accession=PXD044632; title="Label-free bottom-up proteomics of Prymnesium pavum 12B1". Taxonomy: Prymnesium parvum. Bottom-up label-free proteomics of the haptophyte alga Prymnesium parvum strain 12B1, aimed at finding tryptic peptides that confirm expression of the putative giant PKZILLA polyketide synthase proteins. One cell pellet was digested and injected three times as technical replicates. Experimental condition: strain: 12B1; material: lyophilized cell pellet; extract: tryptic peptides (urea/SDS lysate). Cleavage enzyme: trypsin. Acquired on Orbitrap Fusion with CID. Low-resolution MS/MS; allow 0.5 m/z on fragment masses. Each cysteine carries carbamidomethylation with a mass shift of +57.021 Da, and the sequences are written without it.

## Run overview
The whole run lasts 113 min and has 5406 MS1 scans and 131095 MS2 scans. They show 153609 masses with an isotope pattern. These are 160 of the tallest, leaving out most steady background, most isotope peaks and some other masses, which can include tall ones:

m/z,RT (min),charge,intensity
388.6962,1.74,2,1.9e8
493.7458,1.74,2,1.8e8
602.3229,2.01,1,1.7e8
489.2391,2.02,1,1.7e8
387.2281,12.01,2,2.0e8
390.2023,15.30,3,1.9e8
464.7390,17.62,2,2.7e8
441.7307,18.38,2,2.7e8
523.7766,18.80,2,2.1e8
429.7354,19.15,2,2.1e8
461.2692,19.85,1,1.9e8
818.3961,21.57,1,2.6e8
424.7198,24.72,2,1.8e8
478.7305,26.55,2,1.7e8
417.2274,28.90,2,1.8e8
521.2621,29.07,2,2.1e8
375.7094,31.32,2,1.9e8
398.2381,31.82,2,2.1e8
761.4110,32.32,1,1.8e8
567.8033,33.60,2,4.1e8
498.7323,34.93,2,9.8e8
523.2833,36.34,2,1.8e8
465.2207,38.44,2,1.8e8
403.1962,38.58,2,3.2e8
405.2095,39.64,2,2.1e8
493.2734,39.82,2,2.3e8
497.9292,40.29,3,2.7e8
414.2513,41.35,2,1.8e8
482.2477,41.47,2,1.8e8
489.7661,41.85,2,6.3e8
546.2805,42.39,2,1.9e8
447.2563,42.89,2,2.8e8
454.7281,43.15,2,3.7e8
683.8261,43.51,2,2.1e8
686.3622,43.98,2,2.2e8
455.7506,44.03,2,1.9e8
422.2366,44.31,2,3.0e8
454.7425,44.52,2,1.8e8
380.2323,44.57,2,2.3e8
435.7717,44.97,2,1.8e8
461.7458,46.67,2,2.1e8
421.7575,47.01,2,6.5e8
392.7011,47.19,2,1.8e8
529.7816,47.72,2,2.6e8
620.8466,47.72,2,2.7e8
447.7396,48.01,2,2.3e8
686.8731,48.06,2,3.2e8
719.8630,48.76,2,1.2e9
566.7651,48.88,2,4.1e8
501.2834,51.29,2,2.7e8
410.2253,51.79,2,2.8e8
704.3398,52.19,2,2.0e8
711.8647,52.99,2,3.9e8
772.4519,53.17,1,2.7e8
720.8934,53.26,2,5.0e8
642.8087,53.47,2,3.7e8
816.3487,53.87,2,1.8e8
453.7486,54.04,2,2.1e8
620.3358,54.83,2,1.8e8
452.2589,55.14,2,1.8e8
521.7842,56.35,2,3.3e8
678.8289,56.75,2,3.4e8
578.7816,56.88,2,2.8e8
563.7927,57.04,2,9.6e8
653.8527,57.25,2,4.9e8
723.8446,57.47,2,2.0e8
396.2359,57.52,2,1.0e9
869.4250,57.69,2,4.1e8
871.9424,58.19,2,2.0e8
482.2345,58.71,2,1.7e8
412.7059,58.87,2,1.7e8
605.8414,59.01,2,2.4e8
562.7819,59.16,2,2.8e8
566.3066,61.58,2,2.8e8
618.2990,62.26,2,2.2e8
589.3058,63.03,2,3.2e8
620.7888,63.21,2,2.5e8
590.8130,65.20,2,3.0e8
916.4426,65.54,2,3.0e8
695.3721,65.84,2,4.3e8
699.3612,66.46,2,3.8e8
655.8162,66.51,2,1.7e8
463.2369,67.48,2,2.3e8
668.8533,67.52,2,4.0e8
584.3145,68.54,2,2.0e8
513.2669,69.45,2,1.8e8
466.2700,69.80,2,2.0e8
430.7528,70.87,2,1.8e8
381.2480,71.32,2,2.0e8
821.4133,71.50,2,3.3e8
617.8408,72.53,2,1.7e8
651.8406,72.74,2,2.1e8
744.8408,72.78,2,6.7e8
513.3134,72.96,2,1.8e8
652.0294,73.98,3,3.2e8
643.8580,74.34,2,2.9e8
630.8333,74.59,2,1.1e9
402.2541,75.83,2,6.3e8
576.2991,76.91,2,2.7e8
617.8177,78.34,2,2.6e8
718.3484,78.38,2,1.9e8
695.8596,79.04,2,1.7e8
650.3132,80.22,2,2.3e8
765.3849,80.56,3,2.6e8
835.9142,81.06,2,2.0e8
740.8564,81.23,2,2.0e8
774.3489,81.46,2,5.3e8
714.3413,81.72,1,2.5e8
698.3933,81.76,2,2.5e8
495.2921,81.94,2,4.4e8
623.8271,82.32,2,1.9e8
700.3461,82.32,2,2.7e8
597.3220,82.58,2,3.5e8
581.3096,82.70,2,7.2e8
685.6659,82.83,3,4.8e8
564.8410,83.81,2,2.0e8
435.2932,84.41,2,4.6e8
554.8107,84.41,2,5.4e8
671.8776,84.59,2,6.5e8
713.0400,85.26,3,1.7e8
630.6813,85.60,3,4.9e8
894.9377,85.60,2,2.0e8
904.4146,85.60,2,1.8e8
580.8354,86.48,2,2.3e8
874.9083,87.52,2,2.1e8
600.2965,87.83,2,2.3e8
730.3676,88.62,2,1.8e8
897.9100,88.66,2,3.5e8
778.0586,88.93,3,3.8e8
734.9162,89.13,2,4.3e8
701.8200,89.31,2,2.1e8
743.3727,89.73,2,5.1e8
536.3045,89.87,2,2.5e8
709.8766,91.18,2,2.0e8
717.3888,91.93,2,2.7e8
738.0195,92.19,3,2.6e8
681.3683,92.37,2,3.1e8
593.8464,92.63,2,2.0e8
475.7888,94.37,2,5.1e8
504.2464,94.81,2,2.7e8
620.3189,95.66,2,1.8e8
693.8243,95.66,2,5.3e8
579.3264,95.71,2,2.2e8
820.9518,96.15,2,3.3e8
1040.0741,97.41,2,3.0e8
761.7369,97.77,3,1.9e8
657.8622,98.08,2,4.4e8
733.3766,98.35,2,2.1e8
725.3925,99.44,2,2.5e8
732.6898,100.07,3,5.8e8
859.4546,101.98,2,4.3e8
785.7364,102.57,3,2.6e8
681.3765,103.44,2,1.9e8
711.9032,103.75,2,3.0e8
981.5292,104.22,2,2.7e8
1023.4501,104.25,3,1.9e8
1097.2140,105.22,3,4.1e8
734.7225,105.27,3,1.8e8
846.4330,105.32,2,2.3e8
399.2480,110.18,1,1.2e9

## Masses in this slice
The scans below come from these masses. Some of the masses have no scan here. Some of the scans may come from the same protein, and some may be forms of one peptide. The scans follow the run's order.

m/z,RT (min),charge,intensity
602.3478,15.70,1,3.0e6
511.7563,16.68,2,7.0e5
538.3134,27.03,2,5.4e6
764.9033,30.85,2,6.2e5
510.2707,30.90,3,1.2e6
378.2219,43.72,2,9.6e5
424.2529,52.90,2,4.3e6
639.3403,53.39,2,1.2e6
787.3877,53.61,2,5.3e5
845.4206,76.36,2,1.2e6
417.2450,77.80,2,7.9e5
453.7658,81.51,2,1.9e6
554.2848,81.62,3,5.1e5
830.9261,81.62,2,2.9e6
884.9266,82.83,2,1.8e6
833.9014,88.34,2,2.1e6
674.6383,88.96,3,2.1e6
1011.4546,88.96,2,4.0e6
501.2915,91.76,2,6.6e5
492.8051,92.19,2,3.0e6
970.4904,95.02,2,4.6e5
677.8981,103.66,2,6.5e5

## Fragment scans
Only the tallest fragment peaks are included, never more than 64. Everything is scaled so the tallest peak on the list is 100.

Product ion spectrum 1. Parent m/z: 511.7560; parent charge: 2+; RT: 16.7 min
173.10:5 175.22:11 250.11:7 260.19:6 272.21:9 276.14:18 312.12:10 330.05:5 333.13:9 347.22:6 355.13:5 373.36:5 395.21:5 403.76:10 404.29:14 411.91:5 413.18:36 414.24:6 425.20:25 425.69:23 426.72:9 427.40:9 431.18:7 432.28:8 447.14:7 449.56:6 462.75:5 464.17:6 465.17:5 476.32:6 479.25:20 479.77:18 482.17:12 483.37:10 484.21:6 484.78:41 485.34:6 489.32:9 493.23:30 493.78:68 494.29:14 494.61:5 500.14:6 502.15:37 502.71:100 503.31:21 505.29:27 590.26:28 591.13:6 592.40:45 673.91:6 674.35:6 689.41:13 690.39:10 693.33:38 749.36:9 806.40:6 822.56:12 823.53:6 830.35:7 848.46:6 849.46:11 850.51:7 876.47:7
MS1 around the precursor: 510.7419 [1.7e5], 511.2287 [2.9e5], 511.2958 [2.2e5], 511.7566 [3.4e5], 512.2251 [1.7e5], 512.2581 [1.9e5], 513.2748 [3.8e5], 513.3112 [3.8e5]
Proposed peptide: ESITSTQTR
Estimated confidence: 99%
Other candidates: -
From: Uncharacterized protein (AB1Y20_002718, A0AB34JA53)
Fragment matches: 175.22 is y1 | 276.14 is y2 | 312.12 is b3-H2O | 330.05 is b3 | 347.22 is y6 2+ | 403.76 is y7 2+ | 404.29 is y3 | 413.18 is b4-H2O | 414.24 is b4-H2O isotope | 431.18 is b4 | 500.14 is b5-H2O | 502.71 is prec-H2O 2+ | 505.29 is y4 | 592.40 is y5 | 693.33 is y6 | 806.40 is y7 | 830.35 is b8-H2O | 848.46 is b8 | 876.47 is y8-NH3

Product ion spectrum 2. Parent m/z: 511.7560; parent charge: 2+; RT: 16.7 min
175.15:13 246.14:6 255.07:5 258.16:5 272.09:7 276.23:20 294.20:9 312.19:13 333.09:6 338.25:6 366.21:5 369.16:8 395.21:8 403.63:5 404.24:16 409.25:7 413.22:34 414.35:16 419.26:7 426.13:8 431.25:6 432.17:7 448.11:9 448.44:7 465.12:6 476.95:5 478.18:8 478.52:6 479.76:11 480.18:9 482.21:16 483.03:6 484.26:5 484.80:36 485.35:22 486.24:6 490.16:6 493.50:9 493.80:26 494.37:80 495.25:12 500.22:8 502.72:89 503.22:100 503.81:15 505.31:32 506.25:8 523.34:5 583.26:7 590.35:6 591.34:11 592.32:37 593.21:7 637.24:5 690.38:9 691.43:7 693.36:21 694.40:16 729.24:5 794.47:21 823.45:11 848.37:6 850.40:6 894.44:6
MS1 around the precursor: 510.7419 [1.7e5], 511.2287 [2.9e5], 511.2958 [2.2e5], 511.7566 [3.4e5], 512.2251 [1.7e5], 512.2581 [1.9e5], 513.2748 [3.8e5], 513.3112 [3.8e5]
The same precursor as scan 1 and at about the same time. The peaks in common include scan 1's b4, b8, y1, y2, y3, y4, y5 and y6.
Proposed peptide: ESITSTQTR
Estimated confidence: 99%
Other candidates: -
From: Uncharacterized protein (AB1Y20_002718, A0AB34JA53)
Fragment matches: 175.15 is y1 | 258.16 is y2-H2O | 276.23 is y2 | 312.19 is b3-H2O | 404.24 is y3 | 413.22 is b4-H2O | 431.25 is b4 | 500.22 is b5-H2O | 502.72 is prec-H2O 2+ | 505.31 is y4 | 506.25 is y4 isotope | 591.34 is a6 | 592.32 is y5 | 593.21 is y5 isotope | 693.36 is y6 | 848.37 is b8

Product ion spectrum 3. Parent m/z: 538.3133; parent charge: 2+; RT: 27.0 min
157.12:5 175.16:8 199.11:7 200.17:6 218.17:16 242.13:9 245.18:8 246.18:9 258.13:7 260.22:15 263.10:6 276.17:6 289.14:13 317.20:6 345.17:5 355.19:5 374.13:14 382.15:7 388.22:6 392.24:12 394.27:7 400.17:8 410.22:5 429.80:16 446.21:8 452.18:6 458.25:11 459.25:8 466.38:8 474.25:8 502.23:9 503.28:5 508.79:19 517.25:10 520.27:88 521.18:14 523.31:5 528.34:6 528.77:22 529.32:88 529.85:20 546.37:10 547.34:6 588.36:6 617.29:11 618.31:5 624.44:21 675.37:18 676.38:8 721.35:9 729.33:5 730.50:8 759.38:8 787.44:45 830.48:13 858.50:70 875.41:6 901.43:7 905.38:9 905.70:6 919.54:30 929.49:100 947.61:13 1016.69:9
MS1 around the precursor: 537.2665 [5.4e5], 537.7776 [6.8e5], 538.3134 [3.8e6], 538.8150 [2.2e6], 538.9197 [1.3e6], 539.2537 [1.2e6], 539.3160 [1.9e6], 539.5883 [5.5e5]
Proposed peptide: no confident match

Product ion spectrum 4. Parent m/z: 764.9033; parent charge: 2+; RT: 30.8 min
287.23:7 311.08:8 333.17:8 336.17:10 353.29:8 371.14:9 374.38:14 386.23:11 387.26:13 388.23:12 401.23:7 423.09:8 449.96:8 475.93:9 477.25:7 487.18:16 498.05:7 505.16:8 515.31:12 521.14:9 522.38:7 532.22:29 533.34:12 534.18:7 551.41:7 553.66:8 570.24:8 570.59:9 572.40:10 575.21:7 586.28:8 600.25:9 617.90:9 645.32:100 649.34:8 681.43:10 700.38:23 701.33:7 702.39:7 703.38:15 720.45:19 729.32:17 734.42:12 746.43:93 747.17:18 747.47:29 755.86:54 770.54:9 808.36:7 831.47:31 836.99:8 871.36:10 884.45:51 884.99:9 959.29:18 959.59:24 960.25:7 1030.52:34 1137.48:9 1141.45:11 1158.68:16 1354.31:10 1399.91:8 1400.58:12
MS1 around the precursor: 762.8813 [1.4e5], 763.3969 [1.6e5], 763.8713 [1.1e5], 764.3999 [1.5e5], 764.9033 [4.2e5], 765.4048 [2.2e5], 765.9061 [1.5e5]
Proposed peptide: KLEQAQADIGTAQR
Estimated confidence: 99%
Other candidates: -
From: AAA+ ATPase domain-containing protein (AB1Y20_008392, A0AB34ITP7)
Fragment matches: 353.29 is b3-H2O | 371.14 is b3 | 374.38 is y3 | 515.31 is y5-NH3 | 532.22 is y5 | 533.34 is y5 isotope | 570.24 is b5 | 645.32 is y6 | 681.43 is b6-NH3 | 755.86 is prec-H2O 2+ | 831.47 is y8 | 884.45 is b8 | 959.59 is y9 | 1030.52 is y10 | 1137.48 is b11-H2O | 1158.68 is y11 | 1400.58 is y13

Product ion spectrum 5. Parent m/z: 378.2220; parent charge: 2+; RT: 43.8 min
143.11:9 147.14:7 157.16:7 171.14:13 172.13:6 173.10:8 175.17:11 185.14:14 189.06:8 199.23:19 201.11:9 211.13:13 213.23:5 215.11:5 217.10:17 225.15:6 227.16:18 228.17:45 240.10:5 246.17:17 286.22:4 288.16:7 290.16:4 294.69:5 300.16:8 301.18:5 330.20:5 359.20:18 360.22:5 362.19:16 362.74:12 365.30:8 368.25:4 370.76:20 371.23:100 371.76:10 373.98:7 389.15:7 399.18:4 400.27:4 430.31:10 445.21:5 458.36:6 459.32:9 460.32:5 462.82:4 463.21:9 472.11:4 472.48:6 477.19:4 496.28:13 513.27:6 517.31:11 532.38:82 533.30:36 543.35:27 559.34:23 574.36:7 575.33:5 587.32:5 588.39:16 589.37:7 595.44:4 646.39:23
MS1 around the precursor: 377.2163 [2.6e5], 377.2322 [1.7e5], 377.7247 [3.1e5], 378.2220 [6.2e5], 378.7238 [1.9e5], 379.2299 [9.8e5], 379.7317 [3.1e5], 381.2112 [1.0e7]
Proposed peptide: unidentified

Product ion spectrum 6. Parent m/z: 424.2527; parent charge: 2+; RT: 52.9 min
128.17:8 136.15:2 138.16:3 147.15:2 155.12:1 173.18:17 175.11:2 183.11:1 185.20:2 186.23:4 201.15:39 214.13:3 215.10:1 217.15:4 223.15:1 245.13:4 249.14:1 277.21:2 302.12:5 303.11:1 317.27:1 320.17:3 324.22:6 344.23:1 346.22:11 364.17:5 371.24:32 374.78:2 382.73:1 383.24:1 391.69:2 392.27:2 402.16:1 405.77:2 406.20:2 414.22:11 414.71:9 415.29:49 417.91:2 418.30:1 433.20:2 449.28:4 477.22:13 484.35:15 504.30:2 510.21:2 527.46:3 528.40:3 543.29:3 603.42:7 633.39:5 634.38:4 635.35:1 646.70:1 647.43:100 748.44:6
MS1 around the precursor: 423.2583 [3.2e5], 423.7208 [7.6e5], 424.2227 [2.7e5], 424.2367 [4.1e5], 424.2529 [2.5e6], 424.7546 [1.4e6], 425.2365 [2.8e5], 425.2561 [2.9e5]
Proposed peptide: VTYLPVR
Estimated confidence: 98%
Other candidates: -
From: cysteine desulfurase (AB1Y20_008632, A0AB34IS35)
Fragment matches: 136.15 is imm Y | 173.18 is a2 | 201.15 is b2 | 324.22 is y5 2+ | 346.22 is b3-H2O | 364.17 is b3 | 371.24 is y3 | 415.29 is prec-H2O 2+ | 449.28 is a4 | 477.22 is b4 | 484.35 is y4 | 647.43 is y5 | 748.44 is y6

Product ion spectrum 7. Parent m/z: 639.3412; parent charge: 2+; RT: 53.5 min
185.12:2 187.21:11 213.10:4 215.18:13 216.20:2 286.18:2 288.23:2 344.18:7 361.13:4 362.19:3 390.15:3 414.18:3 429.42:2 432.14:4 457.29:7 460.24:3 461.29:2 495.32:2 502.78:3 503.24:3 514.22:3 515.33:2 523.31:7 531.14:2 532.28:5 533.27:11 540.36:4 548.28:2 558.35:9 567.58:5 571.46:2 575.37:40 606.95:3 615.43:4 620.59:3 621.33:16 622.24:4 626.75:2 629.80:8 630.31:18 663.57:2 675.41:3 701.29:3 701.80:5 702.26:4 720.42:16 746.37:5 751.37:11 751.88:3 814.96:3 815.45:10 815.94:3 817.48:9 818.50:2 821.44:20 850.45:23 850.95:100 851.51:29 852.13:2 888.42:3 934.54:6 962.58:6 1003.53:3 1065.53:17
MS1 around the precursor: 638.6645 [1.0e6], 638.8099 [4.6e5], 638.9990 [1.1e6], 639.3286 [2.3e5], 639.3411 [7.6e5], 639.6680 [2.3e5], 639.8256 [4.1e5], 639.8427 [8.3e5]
Proposed peptide: VIMITGDSAATAK
Estimated confidence: 99%
Other candidates: -
From: P-type Ca(2+) transporter (AB1Y20_019760, A0AB34JSQ9)
Fragment matches: 185.12 is a2 | 213.10 is b2 | 344.18 is b3 | 390.15 is y4 | 457.29 is b4 | 461.29 is y5 | 533.27 is y11 2+ | 540.36 is b5-H2O | 548.28 is y6 | 558.35 is b5 | 615.43 is b6 | 630.31 is prec-H2O 2+ | 720.42 is y8 | 817.48 is b8 | 818.50 is b8 isotope | 821.44 is y9 | 888.42 is b9 | 934.54 is y10 | 1065.53 is y11

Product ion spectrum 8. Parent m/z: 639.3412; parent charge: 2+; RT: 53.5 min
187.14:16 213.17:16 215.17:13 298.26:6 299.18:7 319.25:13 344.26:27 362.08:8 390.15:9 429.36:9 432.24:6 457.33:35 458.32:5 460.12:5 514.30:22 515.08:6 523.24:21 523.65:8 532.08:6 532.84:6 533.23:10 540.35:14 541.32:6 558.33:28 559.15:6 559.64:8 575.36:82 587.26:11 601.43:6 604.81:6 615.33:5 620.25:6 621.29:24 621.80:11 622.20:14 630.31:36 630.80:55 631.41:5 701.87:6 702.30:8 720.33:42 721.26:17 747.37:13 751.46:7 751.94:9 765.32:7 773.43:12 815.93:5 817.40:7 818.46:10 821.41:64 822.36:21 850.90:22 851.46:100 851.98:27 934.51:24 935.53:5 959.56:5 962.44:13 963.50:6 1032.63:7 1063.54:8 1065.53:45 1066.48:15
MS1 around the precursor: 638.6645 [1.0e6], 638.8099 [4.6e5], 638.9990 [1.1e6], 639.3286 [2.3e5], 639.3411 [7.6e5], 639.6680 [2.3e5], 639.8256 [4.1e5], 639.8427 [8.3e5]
The same precursor as scan 7 and at about the same time. The peaks in common include that scan's b6, b8, y4, y8, y9, y10, y11 and y11 2+.
Proposed peptide: VIMITGDSAATAK
Estimated confidence: 99%
Other candidates: -
From: P-type Ca(2+) transporter (AB1Y20_019760, A0AB34JSQ9)
Fragment matches: 213.17 is b2 | 319.25 is y3 | 344.26 is b3 | 390.15 is y4 | 429.36 is a4 | 457.33 is b4 | 458.32 is b4 isotope | 533.23 is y11 2+ | 540.35 is b5-H2O | 558.33 is b5 | 559.15 is b5 isotope | 615.33 is b6 | 630.80 is prec-H2O 2+ | 720.33 is y8 | 721.26 is y8 isotope | 817.40 is b8 | 821.41 is y9 | 822.36 is y9 isotope | 934.51 is y10 | 935.53 is y10 isotope | 959.56 is b10 | 1032.63 is a11 | 1065.53 is y11 | 1066.48 is y11 isotope

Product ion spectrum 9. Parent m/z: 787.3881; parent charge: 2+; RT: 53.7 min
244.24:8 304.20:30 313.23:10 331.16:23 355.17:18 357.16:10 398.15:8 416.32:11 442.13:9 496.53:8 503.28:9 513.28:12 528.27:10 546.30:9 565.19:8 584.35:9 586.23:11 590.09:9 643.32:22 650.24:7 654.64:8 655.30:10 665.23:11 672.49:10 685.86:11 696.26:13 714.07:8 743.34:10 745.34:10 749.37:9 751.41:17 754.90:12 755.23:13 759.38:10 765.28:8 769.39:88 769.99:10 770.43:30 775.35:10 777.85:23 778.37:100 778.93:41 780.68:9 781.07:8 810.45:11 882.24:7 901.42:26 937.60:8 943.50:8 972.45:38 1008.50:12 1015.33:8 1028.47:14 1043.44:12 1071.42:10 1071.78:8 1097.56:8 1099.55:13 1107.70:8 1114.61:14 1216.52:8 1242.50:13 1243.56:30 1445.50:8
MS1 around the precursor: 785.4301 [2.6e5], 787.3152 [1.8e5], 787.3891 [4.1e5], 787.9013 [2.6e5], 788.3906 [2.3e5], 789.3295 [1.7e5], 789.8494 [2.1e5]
Proposed peptide: ATSAEAAANHFTNIR
Estimated confidence: 99%
Other candidates: -
From: P-type Ca(2+) transporter (AB1Y20_019760, A0AB34JSQ9)
Fragment matches: 331.16 is b4 | 442.13 is b5-H2O | 503.28 is y4 | 513.28 is b6-H2O or y9-H2O 2+ | 650.24 is y5 | 655.30 is b8-H2O | 769.39 is y6-H2O or b9-H2O | 778.37 is prec-H2O 2+ | 901.42 is y7 | 972.45 is y8 | 1043.44 is y9 | 1071.42 is b11 | 1097.56 is y10-NH3 | 1114.61 is y10 | 1243.56 is y11

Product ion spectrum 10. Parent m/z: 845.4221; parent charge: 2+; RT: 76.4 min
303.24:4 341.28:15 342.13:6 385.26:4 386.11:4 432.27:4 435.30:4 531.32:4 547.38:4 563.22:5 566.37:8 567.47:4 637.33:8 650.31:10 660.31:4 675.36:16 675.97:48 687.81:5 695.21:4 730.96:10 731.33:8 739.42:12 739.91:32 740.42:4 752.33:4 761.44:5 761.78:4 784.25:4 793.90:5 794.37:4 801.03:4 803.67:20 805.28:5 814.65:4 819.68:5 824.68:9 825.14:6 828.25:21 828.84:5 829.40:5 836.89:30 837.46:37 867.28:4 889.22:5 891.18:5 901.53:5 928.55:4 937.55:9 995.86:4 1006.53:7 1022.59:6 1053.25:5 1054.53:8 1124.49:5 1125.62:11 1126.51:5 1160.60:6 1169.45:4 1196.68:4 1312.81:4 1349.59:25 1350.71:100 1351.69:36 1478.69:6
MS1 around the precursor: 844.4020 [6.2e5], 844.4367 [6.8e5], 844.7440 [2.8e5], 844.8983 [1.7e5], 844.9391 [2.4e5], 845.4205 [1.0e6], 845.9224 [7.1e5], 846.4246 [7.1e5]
Proposed peptide: IVQPGAAYETLDEAGR
Estimated confidence: 99%
Other candidates: -
From: Uncharacterized protein (AB1Y20_002718, A0AB34JA53)
Fragment matches: 303.24 is y3 | 341.28 is b3 | 432.27 is y4 | 547.38 is y5 | 566.37 is b6 | 637.33 is b7 | 660.31 is y6 | 675.36 is y13 2+ | 739.42 is y14 2+ | 761.44 is y7 | 836.89 is prec-H2O 2+ | 901.53 is a9 | 1124.49 is y10 | 1125.62 is b11-H2O | 1349.59 is y13

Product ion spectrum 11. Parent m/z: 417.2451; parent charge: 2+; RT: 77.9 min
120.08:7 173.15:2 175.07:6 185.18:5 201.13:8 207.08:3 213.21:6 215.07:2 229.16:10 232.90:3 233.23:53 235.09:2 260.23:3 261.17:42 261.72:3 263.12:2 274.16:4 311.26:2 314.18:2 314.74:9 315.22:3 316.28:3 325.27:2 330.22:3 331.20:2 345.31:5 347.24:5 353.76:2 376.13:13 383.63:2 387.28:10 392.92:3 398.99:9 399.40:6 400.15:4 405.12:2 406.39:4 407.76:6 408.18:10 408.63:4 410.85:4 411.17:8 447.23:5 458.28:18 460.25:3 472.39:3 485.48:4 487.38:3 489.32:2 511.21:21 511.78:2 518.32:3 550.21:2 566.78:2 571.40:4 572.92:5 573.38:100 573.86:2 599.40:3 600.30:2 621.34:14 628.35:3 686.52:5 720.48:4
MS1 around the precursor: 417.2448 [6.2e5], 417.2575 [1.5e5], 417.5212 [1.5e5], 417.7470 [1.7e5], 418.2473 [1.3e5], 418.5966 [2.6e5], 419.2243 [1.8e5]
Proposed peptide: FLDALVR
Estimated confidence: 90%
Other candidates: -
From: Uncharacterized protein (AB1Y20_002718, A0AB34JA53)
Fragment matches: 175.07 is y1 | 233.23 is a2 | 261.17 is b2 | 274.16 is y2 | 376.13 is b3 | 387.28 is y3 | 408.18 is prec-H2O 2+ | 447.23 is b4 | 458.28 is y4 | 573.38 is y5

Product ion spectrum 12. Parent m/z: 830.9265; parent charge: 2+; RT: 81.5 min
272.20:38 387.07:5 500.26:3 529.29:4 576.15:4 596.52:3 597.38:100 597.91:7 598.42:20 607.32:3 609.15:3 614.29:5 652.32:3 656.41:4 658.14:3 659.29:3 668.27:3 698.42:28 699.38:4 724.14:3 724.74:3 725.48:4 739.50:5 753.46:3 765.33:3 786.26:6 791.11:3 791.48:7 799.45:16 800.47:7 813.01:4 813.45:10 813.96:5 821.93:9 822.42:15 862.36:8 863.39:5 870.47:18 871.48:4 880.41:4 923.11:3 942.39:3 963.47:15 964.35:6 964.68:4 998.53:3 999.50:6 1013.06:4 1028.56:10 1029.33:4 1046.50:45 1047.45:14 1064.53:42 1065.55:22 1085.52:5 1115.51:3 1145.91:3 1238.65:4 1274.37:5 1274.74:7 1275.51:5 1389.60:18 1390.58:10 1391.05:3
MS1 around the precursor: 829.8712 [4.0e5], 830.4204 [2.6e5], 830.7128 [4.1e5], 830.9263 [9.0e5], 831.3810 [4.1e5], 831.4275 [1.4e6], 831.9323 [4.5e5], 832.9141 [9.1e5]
Proposed peptide: AIYLDSQATTPLDPR
Estimated confidence: 99%
Other candidates: -
From: cysteine desulfurase (AB1Y20_008632, A0AB34IS35)
Fragment matches: 272.20 is y2 | 387.07 is y3 | 500.26 is y4 | 597.38 is y5 | 698.42 is y6 | 699.38 is y6 isotope | 791.48 is b7 | 799.45 is y7 | 800.47 is y7 isotope | 821.93 is prec-H2O 2+ | 862.36 is b8 | 863.39 is b8 isotope | 870.47 is y8 | 871.48 is y8 isotope | 963.47 is b9 | 964.35 is b9 isotope | 998.53 is y9 | 1046.50 is b10-H2O | 1047.45 is b10-H2O isotope | 1064.53 is b10 | 1065.55 is b10 isotope | 1085.52 is y10 | 1274.74 is b12 | 1389.60 is b13 | 1390.58 is b13 isotope

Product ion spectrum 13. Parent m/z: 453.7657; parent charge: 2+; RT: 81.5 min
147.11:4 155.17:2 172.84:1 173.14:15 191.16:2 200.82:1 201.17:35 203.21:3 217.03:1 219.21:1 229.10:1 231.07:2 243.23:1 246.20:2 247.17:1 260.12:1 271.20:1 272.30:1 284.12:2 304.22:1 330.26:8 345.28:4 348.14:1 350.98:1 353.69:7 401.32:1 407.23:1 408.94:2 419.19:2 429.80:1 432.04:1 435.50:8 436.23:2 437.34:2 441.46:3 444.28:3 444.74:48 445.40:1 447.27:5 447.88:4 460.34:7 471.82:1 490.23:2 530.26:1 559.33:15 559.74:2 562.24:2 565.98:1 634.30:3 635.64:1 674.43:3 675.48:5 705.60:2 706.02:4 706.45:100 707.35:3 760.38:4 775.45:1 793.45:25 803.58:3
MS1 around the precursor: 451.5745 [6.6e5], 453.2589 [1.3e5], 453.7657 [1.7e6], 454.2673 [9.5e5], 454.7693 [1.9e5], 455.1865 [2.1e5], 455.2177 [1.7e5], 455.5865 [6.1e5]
Proposed peptide: LSFVDVVK
Estimated confidence: 99%
Other candidates: -
From: Gamma-butyrobetaine hydroxylase-like N-terminal domain-containing protein (AB1Y20_012948, A0AB34IM76)
Fragment matches: 147.11 is y1 | 173.14 is a2 | 201.17 is b2 | 246.20 is y2 | 330.26 is b3-H2O | 345.28 is y3 | 353.69 is y6 2+ | 444.74 is prec-H2O 2+ | 447.27 is b4 | 460.34 is y4 | 559.33 is y5 | 706.45 is y6 | 707.35 is y6 isotope | 760.38 is b7 | 793.45 is y7

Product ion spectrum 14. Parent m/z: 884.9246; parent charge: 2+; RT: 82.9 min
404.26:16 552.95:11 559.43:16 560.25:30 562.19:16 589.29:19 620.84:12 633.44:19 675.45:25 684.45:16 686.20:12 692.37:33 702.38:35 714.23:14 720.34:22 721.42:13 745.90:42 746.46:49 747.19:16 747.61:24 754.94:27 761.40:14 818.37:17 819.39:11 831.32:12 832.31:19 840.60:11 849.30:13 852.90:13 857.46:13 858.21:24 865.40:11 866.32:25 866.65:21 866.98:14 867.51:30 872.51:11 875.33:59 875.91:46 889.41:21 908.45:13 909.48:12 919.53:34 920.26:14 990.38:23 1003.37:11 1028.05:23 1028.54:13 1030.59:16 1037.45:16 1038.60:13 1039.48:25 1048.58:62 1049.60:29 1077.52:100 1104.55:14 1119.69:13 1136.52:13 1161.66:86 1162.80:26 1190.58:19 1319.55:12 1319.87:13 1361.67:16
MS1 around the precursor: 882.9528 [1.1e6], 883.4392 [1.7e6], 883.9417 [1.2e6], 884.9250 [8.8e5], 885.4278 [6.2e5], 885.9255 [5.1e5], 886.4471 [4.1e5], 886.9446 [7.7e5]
Proposed peptide: LFFGNISTGAQDDQQK
Estimated confidence: 99%
Other candidates: -
From: AAA+ ATPase domain-containing protein (AB1Y20_008392, A0AB34ITP7)
Fragment matches: 562.19 is b5-NH3 | 633.44 is y5 | 675.45 is b6-NH3 | 692.37 is b6 | 754.94 is y14 2+ | 761.40 is y6 or b7-H2O | 832.31 is y7 | 875.91 is prec-H2O 2+ | 889.41 is y8 | 919.53 is b9-H2O | 990.38 is y9 | 1077.52 is y10 | 1136.52 is b11 | 1190.58 is y11 | 1361.67 is y13

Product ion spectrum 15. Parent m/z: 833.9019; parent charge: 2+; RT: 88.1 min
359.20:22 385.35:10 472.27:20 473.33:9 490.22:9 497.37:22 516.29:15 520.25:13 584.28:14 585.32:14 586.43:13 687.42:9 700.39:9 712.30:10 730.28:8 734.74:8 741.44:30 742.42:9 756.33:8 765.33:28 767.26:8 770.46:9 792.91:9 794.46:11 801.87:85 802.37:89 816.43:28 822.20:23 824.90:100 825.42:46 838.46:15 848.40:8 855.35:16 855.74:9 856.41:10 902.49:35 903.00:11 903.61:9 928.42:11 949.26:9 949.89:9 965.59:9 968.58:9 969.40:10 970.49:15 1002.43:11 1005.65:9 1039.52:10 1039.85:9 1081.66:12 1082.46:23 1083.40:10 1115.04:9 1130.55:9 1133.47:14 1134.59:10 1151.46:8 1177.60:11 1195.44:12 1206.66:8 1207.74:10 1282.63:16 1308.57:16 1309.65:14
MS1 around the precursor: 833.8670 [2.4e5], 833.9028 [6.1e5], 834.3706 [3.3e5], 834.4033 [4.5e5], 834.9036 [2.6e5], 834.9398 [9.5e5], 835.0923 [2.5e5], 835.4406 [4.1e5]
Proposed peptide: LM[Oxidation]SM[Oxidation]GFINPGAMPLR
Estimated confidence: 35%
Other candidates: anything else - 65%
From: Gamma-butyrobetaine hydroxylase-like N-terminal domain-containing protein (AB1Y20_012948, A0AB34IM76), if the peptide is right
Fragment matches: 385.35 is y3 | 516.29 is y4 | 741.44 is y7 | 742.42 is y7 isotope | 794.46 is b7-H2O | 824.90 is prec-H2O 2+ | 838.46 is y8-NH3 | 855.35 is y8 | 968.58 is y9 | 1133.47 is b11-H2O | 1134.59 is b11-H2O isotope | 1151.46 is b11 | 1282.63 is b12

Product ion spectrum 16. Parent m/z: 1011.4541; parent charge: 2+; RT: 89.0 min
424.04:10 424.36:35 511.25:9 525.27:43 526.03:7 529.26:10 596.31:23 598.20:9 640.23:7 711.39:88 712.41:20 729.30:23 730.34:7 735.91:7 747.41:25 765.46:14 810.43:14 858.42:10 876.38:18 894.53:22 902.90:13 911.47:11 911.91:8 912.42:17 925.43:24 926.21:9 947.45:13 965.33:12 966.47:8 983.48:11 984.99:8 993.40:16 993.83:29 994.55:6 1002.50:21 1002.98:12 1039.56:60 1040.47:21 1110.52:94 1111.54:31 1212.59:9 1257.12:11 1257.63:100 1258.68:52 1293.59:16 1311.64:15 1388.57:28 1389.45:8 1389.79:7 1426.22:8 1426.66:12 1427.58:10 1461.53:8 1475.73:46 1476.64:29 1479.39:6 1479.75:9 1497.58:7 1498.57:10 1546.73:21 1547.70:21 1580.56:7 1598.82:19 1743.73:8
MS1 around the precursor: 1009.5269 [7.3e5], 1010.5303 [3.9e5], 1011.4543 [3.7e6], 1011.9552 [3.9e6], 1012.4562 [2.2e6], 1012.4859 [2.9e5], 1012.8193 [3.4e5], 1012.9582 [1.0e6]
Proposed peptide: TVSSTASMFANDVDATYNK
Estimated confidence: 99%
Other candidates: -
From: Uncharacterized protein (AB1Y20_011234, A0AB34IML3)
Fragment matches: 424.36 is y3 | 511.25 is y9-H2O 2+ | 525.27 is y4 | 529.26 is b6-H2O | 596.31 is y5 | 711.39 is y6 | 712.41 is y6 isotope | 747.41 is b8-H2O | 765.46 is b8 | 810.43 is y7 | 894.53 is b9-H2O | 911.47 is y17 2+ | 912.42 is b9 | 925.43 is y8 | 983.48 is b10 | 1002.50 is prec-H2O 2+ | 1039.56 is y9 | 1040.47 is y9 isotope | 1110.52 is y10 | 1111.54 is y10 isotope | 1212.59 is b12 | 1257.63 is y11 | 1258.68 is y11 isotope | 1293.59 is b13-H2O | 1311.64 is b13 | 1388.57 is y12 | 1389.45 is y12 isotope | 1426.66 is b14 | 1427.58 is b14 isotope | 1475.73 is y13 | 1476.64 is y13 isotope | 1479.75 is b15-H2O | 1497.58 is b15 | 1546.73 is y14 | 1547.70 is y14 isotope | 1598.82 is b16 | 1743.73 is b17-H2O

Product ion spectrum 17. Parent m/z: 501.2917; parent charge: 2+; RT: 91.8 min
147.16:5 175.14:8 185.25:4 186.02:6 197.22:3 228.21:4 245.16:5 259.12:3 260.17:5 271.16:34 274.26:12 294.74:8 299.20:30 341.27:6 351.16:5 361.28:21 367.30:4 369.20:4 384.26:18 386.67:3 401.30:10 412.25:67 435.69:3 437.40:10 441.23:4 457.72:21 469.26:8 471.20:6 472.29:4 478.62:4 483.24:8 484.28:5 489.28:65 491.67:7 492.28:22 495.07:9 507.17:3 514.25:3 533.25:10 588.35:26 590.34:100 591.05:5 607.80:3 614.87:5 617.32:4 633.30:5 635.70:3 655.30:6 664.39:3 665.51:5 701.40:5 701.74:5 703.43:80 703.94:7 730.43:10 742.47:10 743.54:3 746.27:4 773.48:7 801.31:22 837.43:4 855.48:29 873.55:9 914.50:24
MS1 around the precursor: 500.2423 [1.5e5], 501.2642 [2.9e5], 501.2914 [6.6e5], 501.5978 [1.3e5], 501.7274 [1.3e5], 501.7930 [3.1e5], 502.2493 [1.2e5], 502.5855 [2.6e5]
Proposed peptide: GAGLLGCILK
Estimated confidence: 99%
Other candidates: -
From: Activator of Hsp90 ATPase AHSA1-like N-terminal domain-containing protein (AB1Y20_022376, A0AB34JG06)
Fragment matches: 147.16 is y1 | 186.02 is b3 | 260.17 is y2 | 271.16 is a4 | 299.20 is b4 | 384.26 is a5 | 412.25 is b5 | 437.40 is y8 2+ | 469.26 is b6 | 492.28 is prec-H2O 2+ | 533.25 is y4 | 590.34 is y5 | 703.43 is y6 | 742.47 is b8 | 743.54 is b8 isotope | 837.43 is b9-H2O | 855.48 is b9 | 873.55 is y8

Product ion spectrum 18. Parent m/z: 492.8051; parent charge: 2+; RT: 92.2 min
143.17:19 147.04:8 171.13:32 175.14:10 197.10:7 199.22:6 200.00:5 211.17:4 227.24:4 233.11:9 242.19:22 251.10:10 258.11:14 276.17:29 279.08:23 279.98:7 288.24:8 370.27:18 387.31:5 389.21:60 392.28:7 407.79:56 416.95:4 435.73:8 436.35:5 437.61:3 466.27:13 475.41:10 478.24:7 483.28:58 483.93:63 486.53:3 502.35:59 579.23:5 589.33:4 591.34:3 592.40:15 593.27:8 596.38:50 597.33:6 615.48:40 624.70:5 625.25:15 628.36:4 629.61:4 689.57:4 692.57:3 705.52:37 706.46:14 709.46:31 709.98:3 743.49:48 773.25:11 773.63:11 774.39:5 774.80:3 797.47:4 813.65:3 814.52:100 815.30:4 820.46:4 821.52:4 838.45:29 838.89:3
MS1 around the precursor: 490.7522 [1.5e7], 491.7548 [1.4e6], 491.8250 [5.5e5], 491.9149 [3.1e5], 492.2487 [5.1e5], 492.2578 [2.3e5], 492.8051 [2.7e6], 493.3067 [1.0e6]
Proposed peptide: GLAQLLLEK
Estimated confidence: 99%
Other candidates: -
From: AAA+ ATPase domain-containing protein (AB1Y20_008392, A0AB34ITP7)
Fragment matches: 143.17 is a2 | 147.04 is y1 | 171.13 is b2 | 242.19 is b3 | 258.11 is y2-H2O | 276.17 is y2 | 370.27 is b4 | 389.21 is y3 | 407.79 is y7 2+ | 466.27 is b5-NH3 | 483.28 is b5 | 483.93 is prec-H2O 2+ | 502.35 is y4 | 596.38 is b6 | 615.48 is y5 | 709.46 is b7 | 743.49 is y6 | 797.47 is y7-NH3 | 814.52 is y7 | 820.46 is b8-H2O | 838.45 is b8

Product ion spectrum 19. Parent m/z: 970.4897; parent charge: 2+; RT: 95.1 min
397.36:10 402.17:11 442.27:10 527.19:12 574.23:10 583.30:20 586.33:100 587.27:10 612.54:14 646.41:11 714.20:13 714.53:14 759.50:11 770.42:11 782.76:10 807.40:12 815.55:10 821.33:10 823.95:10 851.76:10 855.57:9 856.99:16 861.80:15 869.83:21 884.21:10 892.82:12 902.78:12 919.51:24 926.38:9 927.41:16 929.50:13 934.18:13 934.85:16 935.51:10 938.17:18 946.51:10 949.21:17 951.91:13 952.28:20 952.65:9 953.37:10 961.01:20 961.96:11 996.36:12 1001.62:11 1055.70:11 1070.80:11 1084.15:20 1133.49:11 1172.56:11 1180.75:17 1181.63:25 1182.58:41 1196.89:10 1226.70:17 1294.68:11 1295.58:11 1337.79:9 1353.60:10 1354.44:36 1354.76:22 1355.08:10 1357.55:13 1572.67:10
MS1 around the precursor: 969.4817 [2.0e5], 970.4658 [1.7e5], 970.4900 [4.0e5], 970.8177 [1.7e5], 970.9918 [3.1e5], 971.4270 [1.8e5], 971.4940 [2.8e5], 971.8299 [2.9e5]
Proposed peptide: SAQDALSALQQLQPENAR
Estimated confidence: 90%
Other candidates: -
From: P-type Ca(2+) transporter (AB1Y20_019760, A0AB34JSQ9)
Fragment matches: 402.17 is b4 | 586.33 is y5 or b6 | 714.53 is y6 | 1226.70 is b12 | 1337.79 is b13-NH3 or y12-NH3 | 1354.76 is y12 or b13

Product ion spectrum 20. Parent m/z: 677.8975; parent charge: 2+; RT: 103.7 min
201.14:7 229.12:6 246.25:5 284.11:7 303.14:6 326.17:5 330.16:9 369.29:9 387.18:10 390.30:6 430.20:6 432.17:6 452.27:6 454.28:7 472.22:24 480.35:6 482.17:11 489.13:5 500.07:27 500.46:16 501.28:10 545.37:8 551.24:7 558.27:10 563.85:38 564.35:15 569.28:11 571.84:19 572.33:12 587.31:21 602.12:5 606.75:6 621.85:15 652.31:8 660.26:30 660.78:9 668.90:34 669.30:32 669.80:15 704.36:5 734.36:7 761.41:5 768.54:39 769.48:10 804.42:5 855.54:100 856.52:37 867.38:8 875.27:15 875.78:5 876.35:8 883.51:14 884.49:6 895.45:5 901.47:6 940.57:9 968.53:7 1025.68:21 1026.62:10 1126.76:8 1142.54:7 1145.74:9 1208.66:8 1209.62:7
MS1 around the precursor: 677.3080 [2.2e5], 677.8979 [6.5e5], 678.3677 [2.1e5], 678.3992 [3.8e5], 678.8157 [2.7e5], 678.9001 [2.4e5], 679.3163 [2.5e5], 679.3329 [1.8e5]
Proposed peptide: DLTGLSPLQLAVK
Estimated confidence: 99%
Other candidates: -
From: Ion transport domain-containing protein (AB1Y20_005058, A0AB34J363)
Fragment matches: 201.14 is a2 | 246.25 is y2 | 330.16 is b3 | 369.29 is b4-H2O | 387.18 is b4 | 430.20 is y4 | 472.22 is a5 | 482.17 is b5-H2O | 500.46 is b5 | 558.27 is y5 | 563.85 is y11 2+ | 569.28 is b6-H2O | 587.31 is b6 | 668.90 is prec-H2O 2+ | 768.54 is y7 | 769.48 is y7 isotope | 855.54 is y8 | 856.52 is y8 isotope | 968.53 is y9 | 1025.68 is y10 | 1026.62 is y10 isotope | 1126.76 is y11 | 1208.66 is b12 | 1209.62 is b12 isotope

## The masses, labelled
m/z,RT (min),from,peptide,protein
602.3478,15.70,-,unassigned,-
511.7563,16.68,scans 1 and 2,ESITSTQTR,Uncharacterized protein (A0AB34JA53)
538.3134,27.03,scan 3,unassigned,-
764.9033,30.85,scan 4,KLEQAQADIGTAQR,AAA+ ATPase domain-containing protein (A0AB34ITP7)
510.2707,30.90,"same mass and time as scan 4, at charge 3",KLEQAQADIGTAQR,AAA+ ATPase domain-containing protein (A0AB34ITP7)
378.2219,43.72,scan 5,unassigned,-
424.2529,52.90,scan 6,VTYLPVR,cysteine desulfurase (A0AB34IS35)
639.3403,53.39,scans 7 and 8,VIMITGDSAATAK,P-type Ca(2+) transporter (A0AB34JSQ9)
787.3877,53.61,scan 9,ATSAEAAANHFTNIR,P-type Ca(2+) transporter (A0AB34JSQ9)
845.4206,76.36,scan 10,IVQPGAAYETLDEAGR,Uncharacterized protein (A0AB34JA53)
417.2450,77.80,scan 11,FLDALVR,Uncharacterized protein (A0AB34JA53)
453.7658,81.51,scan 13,LSFVDVVK,Gamma-butyrobetaine hydroxylase-like N-terminal domain-containing protein (A0AB34IM76)
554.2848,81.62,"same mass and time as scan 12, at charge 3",AIYLDSQATTPLDPR,cysteine desulfurase (A0AB34IS35)
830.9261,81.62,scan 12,AIYLDSQATTPLDPR,cysteine desulfurase (A0AB34IS35)
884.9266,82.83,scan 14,LFFGNISTGAQDDQQK,AAA+ ATPase domain-containing protein (A0AB34ITP7)
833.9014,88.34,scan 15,LM[Oxidation]SM[Oxidation]GFINPGAMPLR (only a guess),"Gamma-butyrobetaine hydroxylase-like N-terminal domain-containing protein (A0AB34IM76), if the peptide is right"
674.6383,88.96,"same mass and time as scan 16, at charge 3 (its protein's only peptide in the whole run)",TVSSTASMFANDVDATYNK,Uncharacterized protein (A0AB34IML3) (rests on one peptide)
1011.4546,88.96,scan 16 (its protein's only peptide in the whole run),TVSSTASMFANDVDATYNK,Uncharacterized protein (A0AB34IML3) (rests on one peptide)
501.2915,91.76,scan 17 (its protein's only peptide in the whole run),GAGLLGCILK,Activator of Hsp90 ATPase AHSA1-like N-terminal domain-containing protein (A0AB34JG06) (rests on one peptide)
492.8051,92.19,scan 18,GLAQLLLEK,AAA+ ATPase domain-containing protein (A0AB34ITP7)
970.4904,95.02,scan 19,SAQDALSALQQLQPENAR,P-type Ca(2+) transporter (A0AB34JSQ9)
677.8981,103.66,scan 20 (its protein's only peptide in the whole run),DLTGLSPLQLAVK,Ion transport domain-containing protein (A0AB34J363) (rests on one peptide)

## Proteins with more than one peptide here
- Scans 1, 2, 10 and 11: 3 peptides of Uncharacterized protein (AB1Y20_002718, A0AB34JA53). These scans cover residues 43-49, 385-400 and 569-577 of its 958 residues.
- Scans 4, 14 and 18: 3 peptides of AAA+ ATPase domain-containing protein (AB1Y20_008392, A0AB34ITP7). These scans cover residues 199-212, 614-629 and 701-709 of its 763 residues.
- Scans 6 and 12: 2 peptides of cysteine desulfurase (AB1Y20_008632, A0AB34IS35). These scans cover residues 64-78 and 179-185 of its 463 residues.
- Scans 7, 8, 9 and 19: 3 peptides of P-type Ca(2+) transporter (AB1Y20_019760, A0AB34JSQ9). These scans cover residues 160-177, 503-517 and 670-682 of its 1053 residues.